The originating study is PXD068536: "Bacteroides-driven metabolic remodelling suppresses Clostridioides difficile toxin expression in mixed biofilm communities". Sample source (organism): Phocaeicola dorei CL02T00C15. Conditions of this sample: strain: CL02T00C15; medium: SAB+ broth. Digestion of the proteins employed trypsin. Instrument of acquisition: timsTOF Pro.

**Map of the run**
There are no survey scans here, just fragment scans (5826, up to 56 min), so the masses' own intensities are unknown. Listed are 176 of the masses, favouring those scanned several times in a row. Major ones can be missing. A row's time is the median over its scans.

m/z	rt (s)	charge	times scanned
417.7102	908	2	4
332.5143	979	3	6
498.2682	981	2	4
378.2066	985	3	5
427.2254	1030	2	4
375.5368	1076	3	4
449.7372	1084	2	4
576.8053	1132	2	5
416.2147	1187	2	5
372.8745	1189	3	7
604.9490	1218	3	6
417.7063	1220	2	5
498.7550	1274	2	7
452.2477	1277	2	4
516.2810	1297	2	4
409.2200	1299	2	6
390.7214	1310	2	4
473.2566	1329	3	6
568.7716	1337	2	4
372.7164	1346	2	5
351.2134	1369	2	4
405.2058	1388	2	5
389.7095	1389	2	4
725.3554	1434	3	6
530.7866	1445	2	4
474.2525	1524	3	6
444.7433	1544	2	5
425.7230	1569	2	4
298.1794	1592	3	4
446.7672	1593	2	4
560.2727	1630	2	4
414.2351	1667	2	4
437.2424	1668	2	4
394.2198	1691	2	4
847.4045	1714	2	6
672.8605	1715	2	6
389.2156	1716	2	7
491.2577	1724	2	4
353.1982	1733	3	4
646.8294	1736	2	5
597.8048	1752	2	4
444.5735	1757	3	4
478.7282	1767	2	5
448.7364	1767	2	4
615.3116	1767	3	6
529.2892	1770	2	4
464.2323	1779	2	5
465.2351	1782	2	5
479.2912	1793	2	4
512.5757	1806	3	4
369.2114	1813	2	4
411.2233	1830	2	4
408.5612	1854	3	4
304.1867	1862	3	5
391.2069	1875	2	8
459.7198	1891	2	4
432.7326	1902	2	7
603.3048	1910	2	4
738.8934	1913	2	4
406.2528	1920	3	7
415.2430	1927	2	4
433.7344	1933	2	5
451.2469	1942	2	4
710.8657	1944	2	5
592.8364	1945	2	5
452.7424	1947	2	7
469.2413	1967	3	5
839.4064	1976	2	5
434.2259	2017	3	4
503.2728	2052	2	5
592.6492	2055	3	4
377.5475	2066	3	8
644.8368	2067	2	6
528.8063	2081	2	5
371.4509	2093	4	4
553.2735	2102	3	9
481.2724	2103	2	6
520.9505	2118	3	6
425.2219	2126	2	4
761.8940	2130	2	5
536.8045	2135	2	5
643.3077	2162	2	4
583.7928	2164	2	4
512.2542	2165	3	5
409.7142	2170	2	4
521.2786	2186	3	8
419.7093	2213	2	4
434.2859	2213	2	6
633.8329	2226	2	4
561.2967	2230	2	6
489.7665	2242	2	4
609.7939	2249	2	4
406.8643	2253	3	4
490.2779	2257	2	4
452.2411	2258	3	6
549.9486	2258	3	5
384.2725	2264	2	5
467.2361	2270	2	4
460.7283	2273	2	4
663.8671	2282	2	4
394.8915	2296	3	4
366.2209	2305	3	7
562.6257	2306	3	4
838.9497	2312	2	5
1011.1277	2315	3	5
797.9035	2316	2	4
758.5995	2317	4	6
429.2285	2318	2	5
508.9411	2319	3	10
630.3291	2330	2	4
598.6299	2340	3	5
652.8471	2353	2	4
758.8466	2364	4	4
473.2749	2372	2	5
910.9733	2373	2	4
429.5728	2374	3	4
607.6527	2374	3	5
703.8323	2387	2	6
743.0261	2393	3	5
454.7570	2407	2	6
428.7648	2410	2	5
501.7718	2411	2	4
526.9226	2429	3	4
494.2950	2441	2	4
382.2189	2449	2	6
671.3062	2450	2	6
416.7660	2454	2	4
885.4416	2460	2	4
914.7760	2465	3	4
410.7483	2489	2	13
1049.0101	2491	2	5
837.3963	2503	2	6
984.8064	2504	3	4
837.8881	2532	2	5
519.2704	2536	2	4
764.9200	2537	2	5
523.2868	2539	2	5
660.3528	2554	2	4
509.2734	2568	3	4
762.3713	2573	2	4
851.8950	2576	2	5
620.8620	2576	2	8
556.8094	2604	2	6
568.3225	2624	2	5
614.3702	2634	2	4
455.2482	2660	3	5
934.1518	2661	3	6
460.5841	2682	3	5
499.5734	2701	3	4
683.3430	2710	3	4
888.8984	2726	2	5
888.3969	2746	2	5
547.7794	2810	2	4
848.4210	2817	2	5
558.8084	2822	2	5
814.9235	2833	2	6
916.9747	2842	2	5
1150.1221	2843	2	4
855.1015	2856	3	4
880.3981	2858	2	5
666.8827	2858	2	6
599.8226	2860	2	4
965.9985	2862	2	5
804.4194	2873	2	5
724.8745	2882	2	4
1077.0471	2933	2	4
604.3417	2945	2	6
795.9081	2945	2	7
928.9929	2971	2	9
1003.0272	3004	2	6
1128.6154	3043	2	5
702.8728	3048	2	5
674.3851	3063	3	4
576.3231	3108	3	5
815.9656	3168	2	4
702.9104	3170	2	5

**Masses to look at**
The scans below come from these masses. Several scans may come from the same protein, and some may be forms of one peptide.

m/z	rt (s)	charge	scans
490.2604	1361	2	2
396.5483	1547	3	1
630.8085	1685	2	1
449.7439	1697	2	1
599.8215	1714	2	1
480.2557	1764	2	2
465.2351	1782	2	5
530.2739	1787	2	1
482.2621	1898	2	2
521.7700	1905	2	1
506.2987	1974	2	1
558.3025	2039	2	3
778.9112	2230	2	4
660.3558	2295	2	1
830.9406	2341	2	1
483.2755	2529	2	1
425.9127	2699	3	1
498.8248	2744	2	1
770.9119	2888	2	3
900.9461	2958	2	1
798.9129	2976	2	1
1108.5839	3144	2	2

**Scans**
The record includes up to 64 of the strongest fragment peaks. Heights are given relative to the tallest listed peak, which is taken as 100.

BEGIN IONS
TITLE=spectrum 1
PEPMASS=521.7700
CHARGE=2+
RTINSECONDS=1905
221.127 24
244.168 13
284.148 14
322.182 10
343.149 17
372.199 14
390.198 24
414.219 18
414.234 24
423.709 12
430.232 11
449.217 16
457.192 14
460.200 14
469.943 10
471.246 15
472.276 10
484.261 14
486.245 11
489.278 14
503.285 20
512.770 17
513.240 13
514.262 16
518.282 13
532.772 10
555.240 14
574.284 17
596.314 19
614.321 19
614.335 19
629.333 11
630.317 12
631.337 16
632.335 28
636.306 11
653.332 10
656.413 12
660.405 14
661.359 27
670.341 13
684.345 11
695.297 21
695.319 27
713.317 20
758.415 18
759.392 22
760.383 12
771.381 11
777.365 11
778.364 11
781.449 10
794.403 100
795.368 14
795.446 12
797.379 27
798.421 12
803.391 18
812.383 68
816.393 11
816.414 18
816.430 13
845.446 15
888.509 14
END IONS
Candidate peptides:
* TFYQIENK | 90%
Fragment assignments: {"794.403": "y6", "390.198": "y3", "221.127": "a2", "503.285": "y4", "614.321": "y5-NH3", "631.337": "y5", "471.246": "y7^2+", "636.306": "b5-NH3", "777.365": "y6-NH3", "653.332": "b5"}

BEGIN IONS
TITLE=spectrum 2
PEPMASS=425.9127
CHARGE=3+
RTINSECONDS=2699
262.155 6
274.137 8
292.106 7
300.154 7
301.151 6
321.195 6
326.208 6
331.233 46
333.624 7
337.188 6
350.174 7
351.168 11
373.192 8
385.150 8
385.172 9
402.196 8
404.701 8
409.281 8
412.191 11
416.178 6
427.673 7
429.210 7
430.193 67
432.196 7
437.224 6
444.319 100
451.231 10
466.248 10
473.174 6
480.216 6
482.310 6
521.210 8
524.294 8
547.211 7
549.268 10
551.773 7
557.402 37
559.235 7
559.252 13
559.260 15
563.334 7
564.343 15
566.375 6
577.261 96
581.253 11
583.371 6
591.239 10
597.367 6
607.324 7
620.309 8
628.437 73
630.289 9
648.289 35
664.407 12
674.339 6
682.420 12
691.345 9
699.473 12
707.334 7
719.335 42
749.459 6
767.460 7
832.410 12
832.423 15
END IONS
Candidate peptides:
* KDGEFAAIIALK | 99%
Fragment assignments: {"444.319": "y4", "577.261": "b5", "628.437": "y6", "430.193": "b4", "331.233": "y3", "719.335": "b7", "557.402": "y5", "648.289": "b6", "832.423": "b8", "559.252": "b5-H2O", "699.473": "y7", "351.168": "b7-H2O^2+", "549.268": "a5", "630.289": "b6-H2O", "691.345": "a7", "402.196": "a4", "301.151": "b3"}

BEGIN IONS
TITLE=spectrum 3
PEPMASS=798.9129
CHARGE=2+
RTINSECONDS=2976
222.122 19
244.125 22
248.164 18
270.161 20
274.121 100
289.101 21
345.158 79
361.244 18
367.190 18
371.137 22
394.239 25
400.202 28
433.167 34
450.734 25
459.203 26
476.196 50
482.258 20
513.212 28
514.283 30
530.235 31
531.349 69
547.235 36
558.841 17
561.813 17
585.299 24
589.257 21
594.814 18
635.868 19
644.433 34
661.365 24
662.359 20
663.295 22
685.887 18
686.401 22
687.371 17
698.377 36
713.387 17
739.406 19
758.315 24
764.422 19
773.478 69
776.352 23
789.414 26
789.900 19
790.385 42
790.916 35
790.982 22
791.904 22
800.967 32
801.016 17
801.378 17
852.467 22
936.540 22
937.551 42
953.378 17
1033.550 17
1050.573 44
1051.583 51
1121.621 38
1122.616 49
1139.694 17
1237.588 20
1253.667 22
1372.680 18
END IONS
Candidate peptides:
* MAAAMANYELGLLTK | 99%
Fragment assignments: {"274.121": "b3", "345.158": "b4", "773.478": "y7", "531.349": "y5", "1051.583": "y9 iso1", "476.196": "b5", "1122.616": "y10 iso1", "1050.573": "y9", "790.385": "p-NH3^2+", "1121.621": "y10", "547.235": "b6", "644.433": "y6", "936.540": "y8", "662.359": "y12^2+", "789.900": "p-H2O^2+", "248.164": "y2", "361.244": "y3", "1033.550": "y9-NH3", "953.378": "b9"}

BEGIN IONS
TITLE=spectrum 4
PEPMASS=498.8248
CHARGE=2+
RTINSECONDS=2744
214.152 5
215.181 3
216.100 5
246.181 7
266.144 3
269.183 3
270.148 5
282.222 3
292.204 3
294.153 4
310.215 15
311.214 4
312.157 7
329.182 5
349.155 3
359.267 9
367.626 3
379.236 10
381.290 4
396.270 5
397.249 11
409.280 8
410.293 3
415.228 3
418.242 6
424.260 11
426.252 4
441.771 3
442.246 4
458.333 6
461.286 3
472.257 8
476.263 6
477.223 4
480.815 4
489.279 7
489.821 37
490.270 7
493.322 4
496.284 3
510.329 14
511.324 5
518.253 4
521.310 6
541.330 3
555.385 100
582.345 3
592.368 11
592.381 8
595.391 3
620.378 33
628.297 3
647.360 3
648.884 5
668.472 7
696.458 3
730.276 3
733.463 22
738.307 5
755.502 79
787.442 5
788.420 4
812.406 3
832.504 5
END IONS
Candidate peptides:
* QISIPVIVK | 99%
Fragment assignments: {"555.385": "y5", "755.502": "y7", "489.821": "p-H2O^2+", "620.378": "b6-H2O", "733.463": "b7-H2O", "424.260": "b4-H2O", "359.267": "y3", "409.280": "internal PVIV", "246.181": "y2", "668.472": "y6", "312.157": "b3-NH3", "458.333": "y4", "521.310": "b5-H2O", "329.182": "b3", "214.152": "a2"}

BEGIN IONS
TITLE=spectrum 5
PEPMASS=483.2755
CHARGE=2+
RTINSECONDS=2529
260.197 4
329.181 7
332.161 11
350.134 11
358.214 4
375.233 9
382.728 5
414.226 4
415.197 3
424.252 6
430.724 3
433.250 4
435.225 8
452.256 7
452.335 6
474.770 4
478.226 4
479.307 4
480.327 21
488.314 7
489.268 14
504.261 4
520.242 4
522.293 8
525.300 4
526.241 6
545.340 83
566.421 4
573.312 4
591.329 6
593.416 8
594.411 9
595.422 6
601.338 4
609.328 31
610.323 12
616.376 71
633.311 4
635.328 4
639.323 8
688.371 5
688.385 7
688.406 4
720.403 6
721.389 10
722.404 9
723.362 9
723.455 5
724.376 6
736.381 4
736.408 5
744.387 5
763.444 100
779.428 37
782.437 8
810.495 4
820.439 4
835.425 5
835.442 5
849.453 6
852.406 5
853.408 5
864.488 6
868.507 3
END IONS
Candidate peptides:
* TTFAGLSLR | 99%
Fragment assignments: {"763.444": "y7", "545.340": "y5", "616.376": "y6", "332.161": "b3-H2O", "375.233": "y3", "329.181": "internal AGLS", "488.314": "y4", "864.488": "y8", "474.770": "p-NH3^2+", "573.312": "b6-H2O", "478.226": "b5", "358.214": "y3-NH3"}

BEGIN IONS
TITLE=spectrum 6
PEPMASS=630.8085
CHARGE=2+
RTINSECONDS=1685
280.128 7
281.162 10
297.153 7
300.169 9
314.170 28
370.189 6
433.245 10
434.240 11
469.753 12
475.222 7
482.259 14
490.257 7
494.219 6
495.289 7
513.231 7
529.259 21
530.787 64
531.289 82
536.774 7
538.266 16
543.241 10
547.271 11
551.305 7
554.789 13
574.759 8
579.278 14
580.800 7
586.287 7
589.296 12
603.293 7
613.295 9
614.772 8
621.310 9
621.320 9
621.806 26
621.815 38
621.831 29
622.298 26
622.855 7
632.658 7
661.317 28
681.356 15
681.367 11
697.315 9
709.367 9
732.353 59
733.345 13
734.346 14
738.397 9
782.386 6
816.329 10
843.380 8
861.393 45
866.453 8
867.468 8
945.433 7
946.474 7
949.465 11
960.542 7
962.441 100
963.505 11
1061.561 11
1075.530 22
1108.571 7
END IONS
Candidate peptides:
* NALTEANGDIDK | 99%
Fragment assignments: {"962.441": "y9", "732.353": "y7", "861.393": "y8", "661.317": "y6", "621.806": "p-H2O^2+", "622.298": "p-NH3^2+", "1075.530": "y10", "529.259": "b5", "538.266": "y10^2+", "547.271": "y5", "281.162": "b3-H2O", "697.315": "b7-NH3", "843.380": "y8-H2O", "490.257": "y4"}

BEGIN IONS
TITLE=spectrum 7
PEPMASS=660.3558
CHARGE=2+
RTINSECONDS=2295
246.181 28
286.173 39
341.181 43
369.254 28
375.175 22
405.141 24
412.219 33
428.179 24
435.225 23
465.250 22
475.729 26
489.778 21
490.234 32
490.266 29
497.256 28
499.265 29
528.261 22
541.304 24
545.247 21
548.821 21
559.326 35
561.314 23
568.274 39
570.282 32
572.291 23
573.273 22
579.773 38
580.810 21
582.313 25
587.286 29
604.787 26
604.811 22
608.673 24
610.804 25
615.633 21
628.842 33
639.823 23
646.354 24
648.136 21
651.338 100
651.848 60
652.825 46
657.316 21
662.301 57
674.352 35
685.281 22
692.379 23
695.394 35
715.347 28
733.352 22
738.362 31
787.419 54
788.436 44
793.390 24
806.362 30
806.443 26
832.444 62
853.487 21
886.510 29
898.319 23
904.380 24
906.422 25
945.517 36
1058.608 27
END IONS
Candidate peptides: no confident match

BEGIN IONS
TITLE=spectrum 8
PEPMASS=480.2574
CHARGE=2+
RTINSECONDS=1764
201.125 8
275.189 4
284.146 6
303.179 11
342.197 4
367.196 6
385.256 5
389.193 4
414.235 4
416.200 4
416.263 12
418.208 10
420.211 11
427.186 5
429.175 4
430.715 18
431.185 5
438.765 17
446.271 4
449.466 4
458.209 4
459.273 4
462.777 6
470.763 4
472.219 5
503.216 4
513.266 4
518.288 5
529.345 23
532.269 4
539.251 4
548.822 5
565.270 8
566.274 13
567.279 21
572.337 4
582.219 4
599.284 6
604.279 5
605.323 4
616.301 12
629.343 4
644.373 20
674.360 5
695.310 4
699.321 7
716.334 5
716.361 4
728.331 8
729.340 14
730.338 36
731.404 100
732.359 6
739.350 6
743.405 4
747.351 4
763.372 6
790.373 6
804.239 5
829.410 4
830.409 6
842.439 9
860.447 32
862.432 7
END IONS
Candidate peptides:
* VESDLIGAR | 90%
Fragment assignments: {"731.404": "y7", "860.447": "y8", "529.345": "y5", "644.373": "y6", "416.263": "y4", "303.179": "y3", "842.439": "y8-H2O", "201.125": "a2"}

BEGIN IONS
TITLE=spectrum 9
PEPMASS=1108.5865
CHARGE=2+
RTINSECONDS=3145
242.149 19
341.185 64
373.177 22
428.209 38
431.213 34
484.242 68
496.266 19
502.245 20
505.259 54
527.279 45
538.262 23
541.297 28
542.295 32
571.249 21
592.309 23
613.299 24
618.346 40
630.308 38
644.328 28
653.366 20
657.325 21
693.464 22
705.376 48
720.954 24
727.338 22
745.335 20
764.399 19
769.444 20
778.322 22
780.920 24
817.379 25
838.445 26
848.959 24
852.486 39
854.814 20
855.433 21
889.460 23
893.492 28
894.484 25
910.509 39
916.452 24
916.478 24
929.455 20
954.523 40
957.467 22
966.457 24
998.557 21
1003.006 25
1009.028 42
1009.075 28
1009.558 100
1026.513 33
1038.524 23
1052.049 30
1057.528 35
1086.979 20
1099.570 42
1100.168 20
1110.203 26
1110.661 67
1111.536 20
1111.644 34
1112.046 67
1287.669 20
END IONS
Candidate peptides:
* TVETAGADALEINILSLQTEK | 90%
Fragment assignments: {"484.242": "b5-H2O", "505.259": "y4", "705.376": "y6", "1099.570": "p-H2O^2+", "618.346": "y5", "630.308": "b7", "431.213": "b4", "848.959": "y16-H2O^2+", "745.335": "b8", "502.245": "b5", "929.455": "b10"}

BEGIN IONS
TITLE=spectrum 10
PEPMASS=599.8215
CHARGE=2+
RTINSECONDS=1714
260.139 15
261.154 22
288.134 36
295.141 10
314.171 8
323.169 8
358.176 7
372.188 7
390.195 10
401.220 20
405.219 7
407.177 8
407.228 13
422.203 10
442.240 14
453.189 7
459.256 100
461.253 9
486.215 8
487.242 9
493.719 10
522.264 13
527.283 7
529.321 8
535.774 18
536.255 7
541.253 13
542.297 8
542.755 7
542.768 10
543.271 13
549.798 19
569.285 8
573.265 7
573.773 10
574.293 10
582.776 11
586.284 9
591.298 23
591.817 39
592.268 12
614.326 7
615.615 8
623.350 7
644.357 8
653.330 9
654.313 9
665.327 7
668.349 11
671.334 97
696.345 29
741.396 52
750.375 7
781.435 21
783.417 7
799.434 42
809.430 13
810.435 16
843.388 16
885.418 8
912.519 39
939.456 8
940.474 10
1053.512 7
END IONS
Candidate peptides:
* RTFYQIENK | 90%
Fragment assignments: {"696.345": "b5", "591.298": "p-NH3^2+", "261.154": "y2", "781.435": "a6", "809.430": "b6", "668.349": "a5", "390.195": "y3", "372.188": "y3-H2O", "405.219": "b3", "614.326": "y5-NH3"}

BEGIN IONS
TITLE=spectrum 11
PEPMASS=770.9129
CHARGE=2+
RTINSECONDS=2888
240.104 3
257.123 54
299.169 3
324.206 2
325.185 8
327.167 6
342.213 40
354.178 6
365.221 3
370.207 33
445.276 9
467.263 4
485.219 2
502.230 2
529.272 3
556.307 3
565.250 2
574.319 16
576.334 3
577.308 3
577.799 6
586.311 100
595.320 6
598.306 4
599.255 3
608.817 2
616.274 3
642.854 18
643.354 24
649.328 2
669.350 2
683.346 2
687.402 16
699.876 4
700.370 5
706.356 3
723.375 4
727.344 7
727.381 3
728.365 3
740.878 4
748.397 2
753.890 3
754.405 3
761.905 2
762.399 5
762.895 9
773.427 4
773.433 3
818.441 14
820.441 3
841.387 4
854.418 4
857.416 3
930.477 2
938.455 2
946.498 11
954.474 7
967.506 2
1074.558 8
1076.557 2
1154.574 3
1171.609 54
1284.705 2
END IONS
Candidate peptides:
* AANLPQQMIENIAK | 99%
Fragment assignments: {"586.311": "y10^2+", "1171.609": "y10", "257.123": "b3", "342.213": "a4", "370.207": "b4", "643.354": "y11^2+ iso1", "642.854": "y11^2+", "687.402": "y6", "574.319": "y5", "818.441": "y7", "946.498": "y8", "445.276": "y4", "325.185": "internal NLP", "1074.558": "y9", "727.344": "internal PQQMIE", "577.799": "y10-NH3^2+", "595.320": "b6", "354.178": "internal PQQ", "762.399": "p-NH3^2+", "723.375": "b7", "854.418": "b8", "699.876": "y12^2+", "467.263": "b5", "556.307": "y5-H2O", "706.356": "b7-NH3", "529.272": "y9-NH3^2+", "577.308": "b6-H2O", "1154.574": "y10-NH3", "299.169": "internal ANL", "967.506": "b9", "761.905": "p-H2O^2+", "485.219": "internal PQQM", "502.230": "internal QMIE", "1284.705": "y11"}

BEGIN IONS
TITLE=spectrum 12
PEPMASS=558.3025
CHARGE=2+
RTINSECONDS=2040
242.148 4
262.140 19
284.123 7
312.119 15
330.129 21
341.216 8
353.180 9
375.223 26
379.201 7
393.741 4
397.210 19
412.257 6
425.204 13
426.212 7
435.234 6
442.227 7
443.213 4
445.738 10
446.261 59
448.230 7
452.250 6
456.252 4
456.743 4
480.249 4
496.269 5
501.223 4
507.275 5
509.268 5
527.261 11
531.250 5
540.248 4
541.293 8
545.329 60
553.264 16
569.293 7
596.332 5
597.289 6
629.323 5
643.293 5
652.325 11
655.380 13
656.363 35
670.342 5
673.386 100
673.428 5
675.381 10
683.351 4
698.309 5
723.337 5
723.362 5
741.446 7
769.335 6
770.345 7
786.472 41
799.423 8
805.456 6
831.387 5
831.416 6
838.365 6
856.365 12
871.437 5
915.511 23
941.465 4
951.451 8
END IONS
Candidate peptides:
* EAEIQVAIDK | 99%
Fragment assignments: {"673.386": "y6", "545.329": "y5", "446.261": "y4", "786.472": "y7", "656.363": "y6-NH3", "375.223": "y3", "915.511": "y8", "330.129": "b3", "262.140": "y2", "553.264": "b5-H2O", "312.119": "b3-H2O", "655.380": "y6-H2O", "425.204": "b4-H2O", "652.325": "b6-H2O", "341.216": "internal IQV", "442.227": "internal AEIQ", "412.257": "internal IQVA", "723.362": "b7-H2O", "670.342": "b6", "393.741": "y7^2+", "443.213": "b4", "242.148": "internal IQ"}

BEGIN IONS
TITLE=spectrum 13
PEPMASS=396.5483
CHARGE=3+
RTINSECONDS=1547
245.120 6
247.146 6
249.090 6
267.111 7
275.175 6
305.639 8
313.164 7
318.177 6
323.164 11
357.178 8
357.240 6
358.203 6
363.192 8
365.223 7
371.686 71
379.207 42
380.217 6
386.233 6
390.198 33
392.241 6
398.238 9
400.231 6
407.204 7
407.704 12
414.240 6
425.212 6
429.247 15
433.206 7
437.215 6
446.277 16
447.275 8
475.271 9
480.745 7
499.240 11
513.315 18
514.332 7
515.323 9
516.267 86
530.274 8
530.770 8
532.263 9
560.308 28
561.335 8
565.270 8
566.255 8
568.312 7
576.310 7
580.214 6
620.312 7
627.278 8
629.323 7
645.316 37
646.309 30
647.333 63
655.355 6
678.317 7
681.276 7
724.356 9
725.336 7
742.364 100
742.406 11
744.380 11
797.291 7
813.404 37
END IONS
Candidate peptides:
* KVFAPEHGFR | 99%
Fragment assignments: {"742.364": "y6", "516.267": "y4", "371.686": "y6^2+", "379.207": "y3", "813.404": "y7", "645.316": "y5", "446.277": "b4", "429.247": "b4-NH3", "323.164": "y5^2+", "499.240": "y4-NH3", "724.356": "y6-H2O", "530.274": "y9^2+", "267.111": "internal EH", "407.204": "y7^2+", "725.336": "y6-NH3", "480.745": "y8^2+", "655.355": "b6-NH3", "247.146": "internal VF", "425.212": "b8-NH3^2+"}

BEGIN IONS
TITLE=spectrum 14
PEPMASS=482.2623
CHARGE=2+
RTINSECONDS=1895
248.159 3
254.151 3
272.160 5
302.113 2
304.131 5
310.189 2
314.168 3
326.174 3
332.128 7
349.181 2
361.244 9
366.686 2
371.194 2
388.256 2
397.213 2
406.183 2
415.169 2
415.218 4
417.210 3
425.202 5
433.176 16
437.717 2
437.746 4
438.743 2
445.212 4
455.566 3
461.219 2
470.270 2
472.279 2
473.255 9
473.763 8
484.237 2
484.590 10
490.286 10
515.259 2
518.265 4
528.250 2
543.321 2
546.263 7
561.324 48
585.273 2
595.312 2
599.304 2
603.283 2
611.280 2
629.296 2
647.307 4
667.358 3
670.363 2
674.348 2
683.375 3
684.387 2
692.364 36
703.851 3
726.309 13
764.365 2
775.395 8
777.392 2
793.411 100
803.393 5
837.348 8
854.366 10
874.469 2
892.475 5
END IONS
Candidate peptides:
* AVTMAEITK | 99%
Fragment assignments: {"793.411": "y7", "561.324": "y5", "692.364": "y6", "433.176": "internal TMAE", "490.286": "y4", "361.244": "y3", "473.255": "p-H2O^2+", "775.395": "y7-H2O", "332.128": "internal MAE", "304.131": "internal TMA", "272.160": "b3", "892.475": "y8", "445.212": "internal MAEI", "415.218": "internal AEIT", "254.151": "b3-H2O", "248.159": "y2", "874.469": "y8-H2O", "585.273": "b6-H2O", "397.213": "y7^2+", "603.283": "b6", "472.279": "y4-H2O", "674.348": "y6-H2O"}

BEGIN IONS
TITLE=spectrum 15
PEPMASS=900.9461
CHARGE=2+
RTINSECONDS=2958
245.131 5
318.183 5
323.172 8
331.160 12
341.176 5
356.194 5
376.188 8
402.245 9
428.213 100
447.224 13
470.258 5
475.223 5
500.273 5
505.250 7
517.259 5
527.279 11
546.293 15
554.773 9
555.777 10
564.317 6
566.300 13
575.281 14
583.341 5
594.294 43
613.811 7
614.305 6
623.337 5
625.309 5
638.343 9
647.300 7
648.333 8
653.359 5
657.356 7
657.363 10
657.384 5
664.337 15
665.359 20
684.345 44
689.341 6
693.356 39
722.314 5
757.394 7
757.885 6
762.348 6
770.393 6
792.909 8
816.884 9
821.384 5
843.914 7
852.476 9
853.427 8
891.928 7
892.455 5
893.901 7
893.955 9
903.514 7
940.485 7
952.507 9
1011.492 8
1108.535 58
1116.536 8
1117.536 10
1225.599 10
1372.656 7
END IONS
Candidate peptides:
* FAVEFVPSAFNSQTTR | 90%
Fragment assignments: {"1108.535": "y10", "594.294": "b5", "693.356": "b6", "575.281": "y5-NH3", "566.300": "a5", "447.224": "b4", "331.160": "internal QTT", "554.773": "y10^2+", "376.188": "internal VEF", "853.427": "y7", "1011.492": "y9", "318.183": "b3"}
Probable second peptide in the scan: AVGQEGGYTYIFDLNR, 2+, precursor 901.94. Ions: b4 356.194, y3 402.245, b8 762.348, y7 940.485

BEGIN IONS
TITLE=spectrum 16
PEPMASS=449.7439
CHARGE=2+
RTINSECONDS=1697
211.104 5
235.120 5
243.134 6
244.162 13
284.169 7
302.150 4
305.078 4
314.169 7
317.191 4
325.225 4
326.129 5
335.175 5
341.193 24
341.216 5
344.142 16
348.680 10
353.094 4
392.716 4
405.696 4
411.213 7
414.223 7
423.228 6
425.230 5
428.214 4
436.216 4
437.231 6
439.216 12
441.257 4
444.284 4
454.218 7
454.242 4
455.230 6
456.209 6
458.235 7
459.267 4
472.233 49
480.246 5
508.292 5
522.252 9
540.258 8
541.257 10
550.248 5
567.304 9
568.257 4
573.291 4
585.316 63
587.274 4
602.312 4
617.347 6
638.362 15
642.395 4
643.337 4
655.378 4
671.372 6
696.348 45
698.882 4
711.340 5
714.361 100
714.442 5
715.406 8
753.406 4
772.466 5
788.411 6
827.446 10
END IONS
Candidate peptides:
* ALEIMGHK | 99%
Fragment assignments: {"714.361": "y6", "585.316": "y5", "472.233": "y4", "696.348": "y6-H2O", "341.193": "y3", "827.446": "y7", "348.680": "y6-H2O^2+", "314.169": "b3", "284.169": "y2", "414.223": "y7^2+", "243.134": "internal LE", "326.129": "internal MGH"}

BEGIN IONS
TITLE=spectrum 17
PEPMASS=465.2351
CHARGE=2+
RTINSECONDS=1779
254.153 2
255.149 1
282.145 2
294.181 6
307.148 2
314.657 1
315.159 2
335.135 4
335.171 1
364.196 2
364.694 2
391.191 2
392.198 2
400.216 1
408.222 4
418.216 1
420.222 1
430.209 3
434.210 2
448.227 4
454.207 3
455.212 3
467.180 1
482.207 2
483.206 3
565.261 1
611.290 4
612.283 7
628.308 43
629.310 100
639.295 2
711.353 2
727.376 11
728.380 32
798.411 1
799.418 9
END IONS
Candidate peptides: no confident match

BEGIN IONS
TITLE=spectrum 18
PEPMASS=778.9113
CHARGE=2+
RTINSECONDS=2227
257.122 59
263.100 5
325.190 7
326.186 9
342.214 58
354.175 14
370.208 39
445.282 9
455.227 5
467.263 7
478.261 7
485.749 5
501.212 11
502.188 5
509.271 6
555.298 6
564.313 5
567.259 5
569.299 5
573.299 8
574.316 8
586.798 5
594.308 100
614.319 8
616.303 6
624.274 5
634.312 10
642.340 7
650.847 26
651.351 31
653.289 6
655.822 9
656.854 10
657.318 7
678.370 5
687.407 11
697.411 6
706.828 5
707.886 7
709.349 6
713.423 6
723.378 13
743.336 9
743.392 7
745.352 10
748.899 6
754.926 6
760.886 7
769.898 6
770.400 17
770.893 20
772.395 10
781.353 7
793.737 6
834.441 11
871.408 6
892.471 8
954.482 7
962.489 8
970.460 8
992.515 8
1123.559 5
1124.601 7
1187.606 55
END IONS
Relative to scan 11, this peptide measures about 16.00 Da heavier. The peaks in common include scan 11's b3, b4, b5, b7, y4, y5 and y6. Shifted by that mass, divided by the ion's charge: that scan's y7 to 834.441, y8 to 962.489, y10 to 1187.606, y10^2+ to 594.308, y11^2+ to 650.847.
Candidate peptides:
* AANLPQQM[Oxidation]IENIAK | 99%
Fragment assignments: {"594.308": "y10^2+", "257.122": "b3", "342.214": "a4", "1187.606": "y10", "370.208": "b4", "651.351": "y11^2+ iso1", "650.847": "y11^2+", "770.400": "p-NH3^2+", "354.175": "internal PQQ", "723.378": "b7", "687.407": "y6", "834.441": "y7", "501.212": "internal PQQM[Oxidation]", "743.336": "internal PQQM[Oxidation]IE", "445.282": "y4", "962.489": "y8", "574.316": "y5", "743.392": "y13^2+", "325.190": "internal NLP", "642.340": "y11-NH3^2+", "467.263": "b5", "769.898": "p-H2O^2+"}

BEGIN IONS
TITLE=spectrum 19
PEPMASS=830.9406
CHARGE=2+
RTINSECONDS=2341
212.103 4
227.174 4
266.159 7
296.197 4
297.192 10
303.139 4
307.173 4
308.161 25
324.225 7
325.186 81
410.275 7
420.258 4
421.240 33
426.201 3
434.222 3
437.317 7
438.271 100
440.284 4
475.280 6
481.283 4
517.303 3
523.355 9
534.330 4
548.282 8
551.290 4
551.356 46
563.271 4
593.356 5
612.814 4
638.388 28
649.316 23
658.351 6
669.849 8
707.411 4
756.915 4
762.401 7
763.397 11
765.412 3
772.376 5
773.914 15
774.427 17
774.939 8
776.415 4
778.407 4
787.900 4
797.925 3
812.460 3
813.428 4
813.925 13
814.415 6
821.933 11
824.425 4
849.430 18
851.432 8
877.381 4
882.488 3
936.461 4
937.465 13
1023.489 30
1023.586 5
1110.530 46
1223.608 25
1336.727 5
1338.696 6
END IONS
Candidate peptides:
* NPIIISSSSLTNSAEK | 99%
Fragment assignments: {"438.271": "b4", "325.186": "b3", "1110.530": "y11", "551.356": "b5", "421.240": "b4-NH3", "1023.489": "y10", "638.388": "b6", "1223.608": "y12", "308.161": "b3-NH3", "649.316": "y6", "849.430": "y8", "773.914": "y15^2+", "821.933": "p-H2O^2+", "297.192": "a3", "762.401": "y7", "410.275": "a4", "212.103": "b2", "307.173": "b3-H2O", "707.411": "b7-H2O", "227.174": "internal II", "534.330": "b5-NH3", "936.461": "y9", "420.258": "b4-H2O", "434.222": "y4", "812.460": "b8", "765.412": "y15-NH3^2+"}

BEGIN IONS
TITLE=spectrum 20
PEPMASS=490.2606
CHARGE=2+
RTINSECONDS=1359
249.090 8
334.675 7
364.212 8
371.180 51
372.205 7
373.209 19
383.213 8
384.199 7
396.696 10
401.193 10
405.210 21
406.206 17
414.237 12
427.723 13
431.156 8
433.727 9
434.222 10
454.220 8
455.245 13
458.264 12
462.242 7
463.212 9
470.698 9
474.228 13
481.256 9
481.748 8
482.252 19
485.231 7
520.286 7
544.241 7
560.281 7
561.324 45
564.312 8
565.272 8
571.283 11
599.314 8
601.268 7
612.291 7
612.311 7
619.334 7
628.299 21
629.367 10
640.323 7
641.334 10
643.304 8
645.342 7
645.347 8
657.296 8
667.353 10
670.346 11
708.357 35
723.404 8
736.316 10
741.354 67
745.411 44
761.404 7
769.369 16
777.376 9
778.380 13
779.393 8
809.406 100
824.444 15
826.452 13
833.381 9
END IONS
Against scan 14, this peptide measures about 16.00 Da heavier. Recurring here: scan 14's y5. Shifted by that mass, divided by the ion's charge: scan 14's y6 to 708.357, y7 to 809.406, y7^2+ to 405.210.
Candidate peptides:
* AVTM[Oxidation]AEITK | 90%
Fragment assignments: {"809.406": "y7", "561.324": "y5", "745.411": "y7-CH4SO", "708.357": "y6", "405.210": "y7^2+", "373.209": "y7-CH4SO^2+", "458.264": "p-CH4SO^2+", "401.193": "b4-H2O", "396.696": "y7-NH3^2+", "481.256": "p-H2O^2+", "481.748": "p-NH3^2+", "601.268": "b6-H2O"}

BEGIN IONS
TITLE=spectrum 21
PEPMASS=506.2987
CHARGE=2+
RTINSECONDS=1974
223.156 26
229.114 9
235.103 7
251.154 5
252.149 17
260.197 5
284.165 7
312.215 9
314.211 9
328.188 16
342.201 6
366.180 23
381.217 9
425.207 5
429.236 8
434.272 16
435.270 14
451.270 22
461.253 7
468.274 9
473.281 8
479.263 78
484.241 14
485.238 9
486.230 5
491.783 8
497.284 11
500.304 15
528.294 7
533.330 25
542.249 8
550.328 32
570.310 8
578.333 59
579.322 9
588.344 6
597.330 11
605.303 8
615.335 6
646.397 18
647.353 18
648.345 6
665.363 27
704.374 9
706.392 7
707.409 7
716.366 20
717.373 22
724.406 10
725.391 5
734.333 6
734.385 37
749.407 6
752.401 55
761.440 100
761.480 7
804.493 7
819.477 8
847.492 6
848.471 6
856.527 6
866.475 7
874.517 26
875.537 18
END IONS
Candidate peptides:
* HIDIVSSIK | 99%
Fragment assignments: {"761.440": "y7", "479.263": "b4", "578.333": "b5", "752.401": "b7", "734.385": "b7-H2O", "665.363": "b6", "223.156": "a2", "874.517": "y8", "533.330": "y5", "366.180": "b3", "451.270": "a4", "647.353": "b6-H2O", "328.188": "internal DIV", "497.284": "p-H2O^2+", "381.217": "y7^2+", "461.253": "b4-H2O", "856.527": "y8-H2O", "342.201": "internal IDI", "251.154": "b2", "260.197": "y2"}

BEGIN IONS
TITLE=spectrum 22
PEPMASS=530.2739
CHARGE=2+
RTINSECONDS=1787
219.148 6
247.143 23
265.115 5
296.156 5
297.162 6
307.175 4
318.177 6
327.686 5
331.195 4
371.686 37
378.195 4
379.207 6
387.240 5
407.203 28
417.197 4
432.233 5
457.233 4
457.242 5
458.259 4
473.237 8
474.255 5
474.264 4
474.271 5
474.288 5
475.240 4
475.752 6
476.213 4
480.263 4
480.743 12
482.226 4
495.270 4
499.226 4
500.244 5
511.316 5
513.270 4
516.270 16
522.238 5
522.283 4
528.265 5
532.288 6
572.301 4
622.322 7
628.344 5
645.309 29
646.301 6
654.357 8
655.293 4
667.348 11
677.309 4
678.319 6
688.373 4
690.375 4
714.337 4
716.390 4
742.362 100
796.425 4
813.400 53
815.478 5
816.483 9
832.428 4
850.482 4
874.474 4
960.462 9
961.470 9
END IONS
Against scan 13, this peptide measures about 128.09 Da lighter. Recurring here: scan 13's y3, y4, y5, y6, y6^2+, y7, y7^2+ and y8^2+.
Candidate peptides:
* VFAPEHGFR | 99%
Fragment assignments: {"742.362": "y6", "813.400": "y7", "371.686": "y6^2+", "645.309": "y5", "407.203": "y7^2+", "247.143": "b2", "516.270": "y4", "480.743": "y8^2+", "961.470": "y8 iso1", "960.462": "y8", "219.148": "a2", "379.207": "y3", "318.177": "b3"}

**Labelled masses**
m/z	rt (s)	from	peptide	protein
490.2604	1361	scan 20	AVTM[Oxidation]AEITK	tsf
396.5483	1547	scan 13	KVFAPEHGFR	DUF1343 domain-containing protein (A0A5M6A0S6)
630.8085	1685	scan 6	NALTEANGDIDK	tsf
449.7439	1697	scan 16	ALEIMGHK	Aspartate ammonia-lyase (A0AAX2R6A5)
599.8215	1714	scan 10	RTFYQIENK	Nitroreductase (A0A076IM69)
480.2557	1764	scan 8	VESDLIGAR	Aspartate ammonia-lyase (A0AAX2R6A5)
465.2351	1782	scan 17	unknown	-
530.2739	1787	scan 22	VFAPEHGFR	DUF1343 domain-containing protein (A0A5M6A0S6)
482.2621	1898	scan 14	AVTMAEITK	tsf
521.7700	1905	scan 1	TFYQIENK	Nitroreductase (A0A076IM69)
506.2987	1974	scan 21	HIDIVSSIK	Diguanylate cyclase (A0AA37KIR3)
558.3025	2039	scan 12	EAEIQVAIDK	tsf
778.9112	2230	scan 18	AANLPQQM[Oxidation]IENIAK	tsf
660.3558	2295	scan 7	unknown	-
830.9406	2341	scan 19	NPIIISSSSLTNSAEK	Diguanylate cyclase (A0AA37KIR3)
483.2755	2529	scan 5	TTFAGLSLR	Diguanylate cyclase (A0AA37KIR3)
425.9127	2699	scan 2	KDGEFAAIIALK	tsf
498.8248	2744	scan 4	QISIPVIVK	Diguanylate cyclase (A0AA37KIR3)
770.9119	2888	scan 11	AANLPQQMIENIAK	tsf
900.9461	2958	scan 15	FAVEFVPSAFNSQTTR	Nitroreductase (A0A076IM69)
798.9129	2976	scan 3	MAAAMANYELGLLTK	Aspartate ammonia-lyase (A0AAX2R6A5)
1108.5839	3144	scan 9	TVETAGADALEINILSLQTEK	Diguanylate cyclase (A0AA37KIR3)

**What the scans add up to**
- Scans 1, 10 and 15: 3 peptides of Nitroreductase (CE91St7_18870, A0A076IM69). These scans cover residues 13-21 and 35-50 of its 201 residues.
- Scans 2, 6, 11, 12, 14, 18 and 20: 5 peptides of Elongation factor Ts (tsf, A0A5C6K7X8). These scans cover residues 2-10, 24-35, 65-76, 199-208 and 267-280 of its 329 residues.
- Scans 3, 8 and 16: 3 peptides of Aspartate ammonia-lyase (E1J06_13575, A0AAX2R6A5). These scans cover residues 11-19, 60-74 and 121-128 of its 477 residues.
- Scans 4, 5, 9, 19 and 21: 5 peptides of Diguanylate cyclase (CE91St7_42740, A0AA37KIR3). These scans cover residues 17-41, 127-147, 158-166 and 168-176 of its 335 residues.
- Scans 13 and 22: 2 peptides of DUF1343 domain-containing protein (F2Y61_01380, A0A5M6A0S6). These scans cover residues 70-79 of its 386 residues.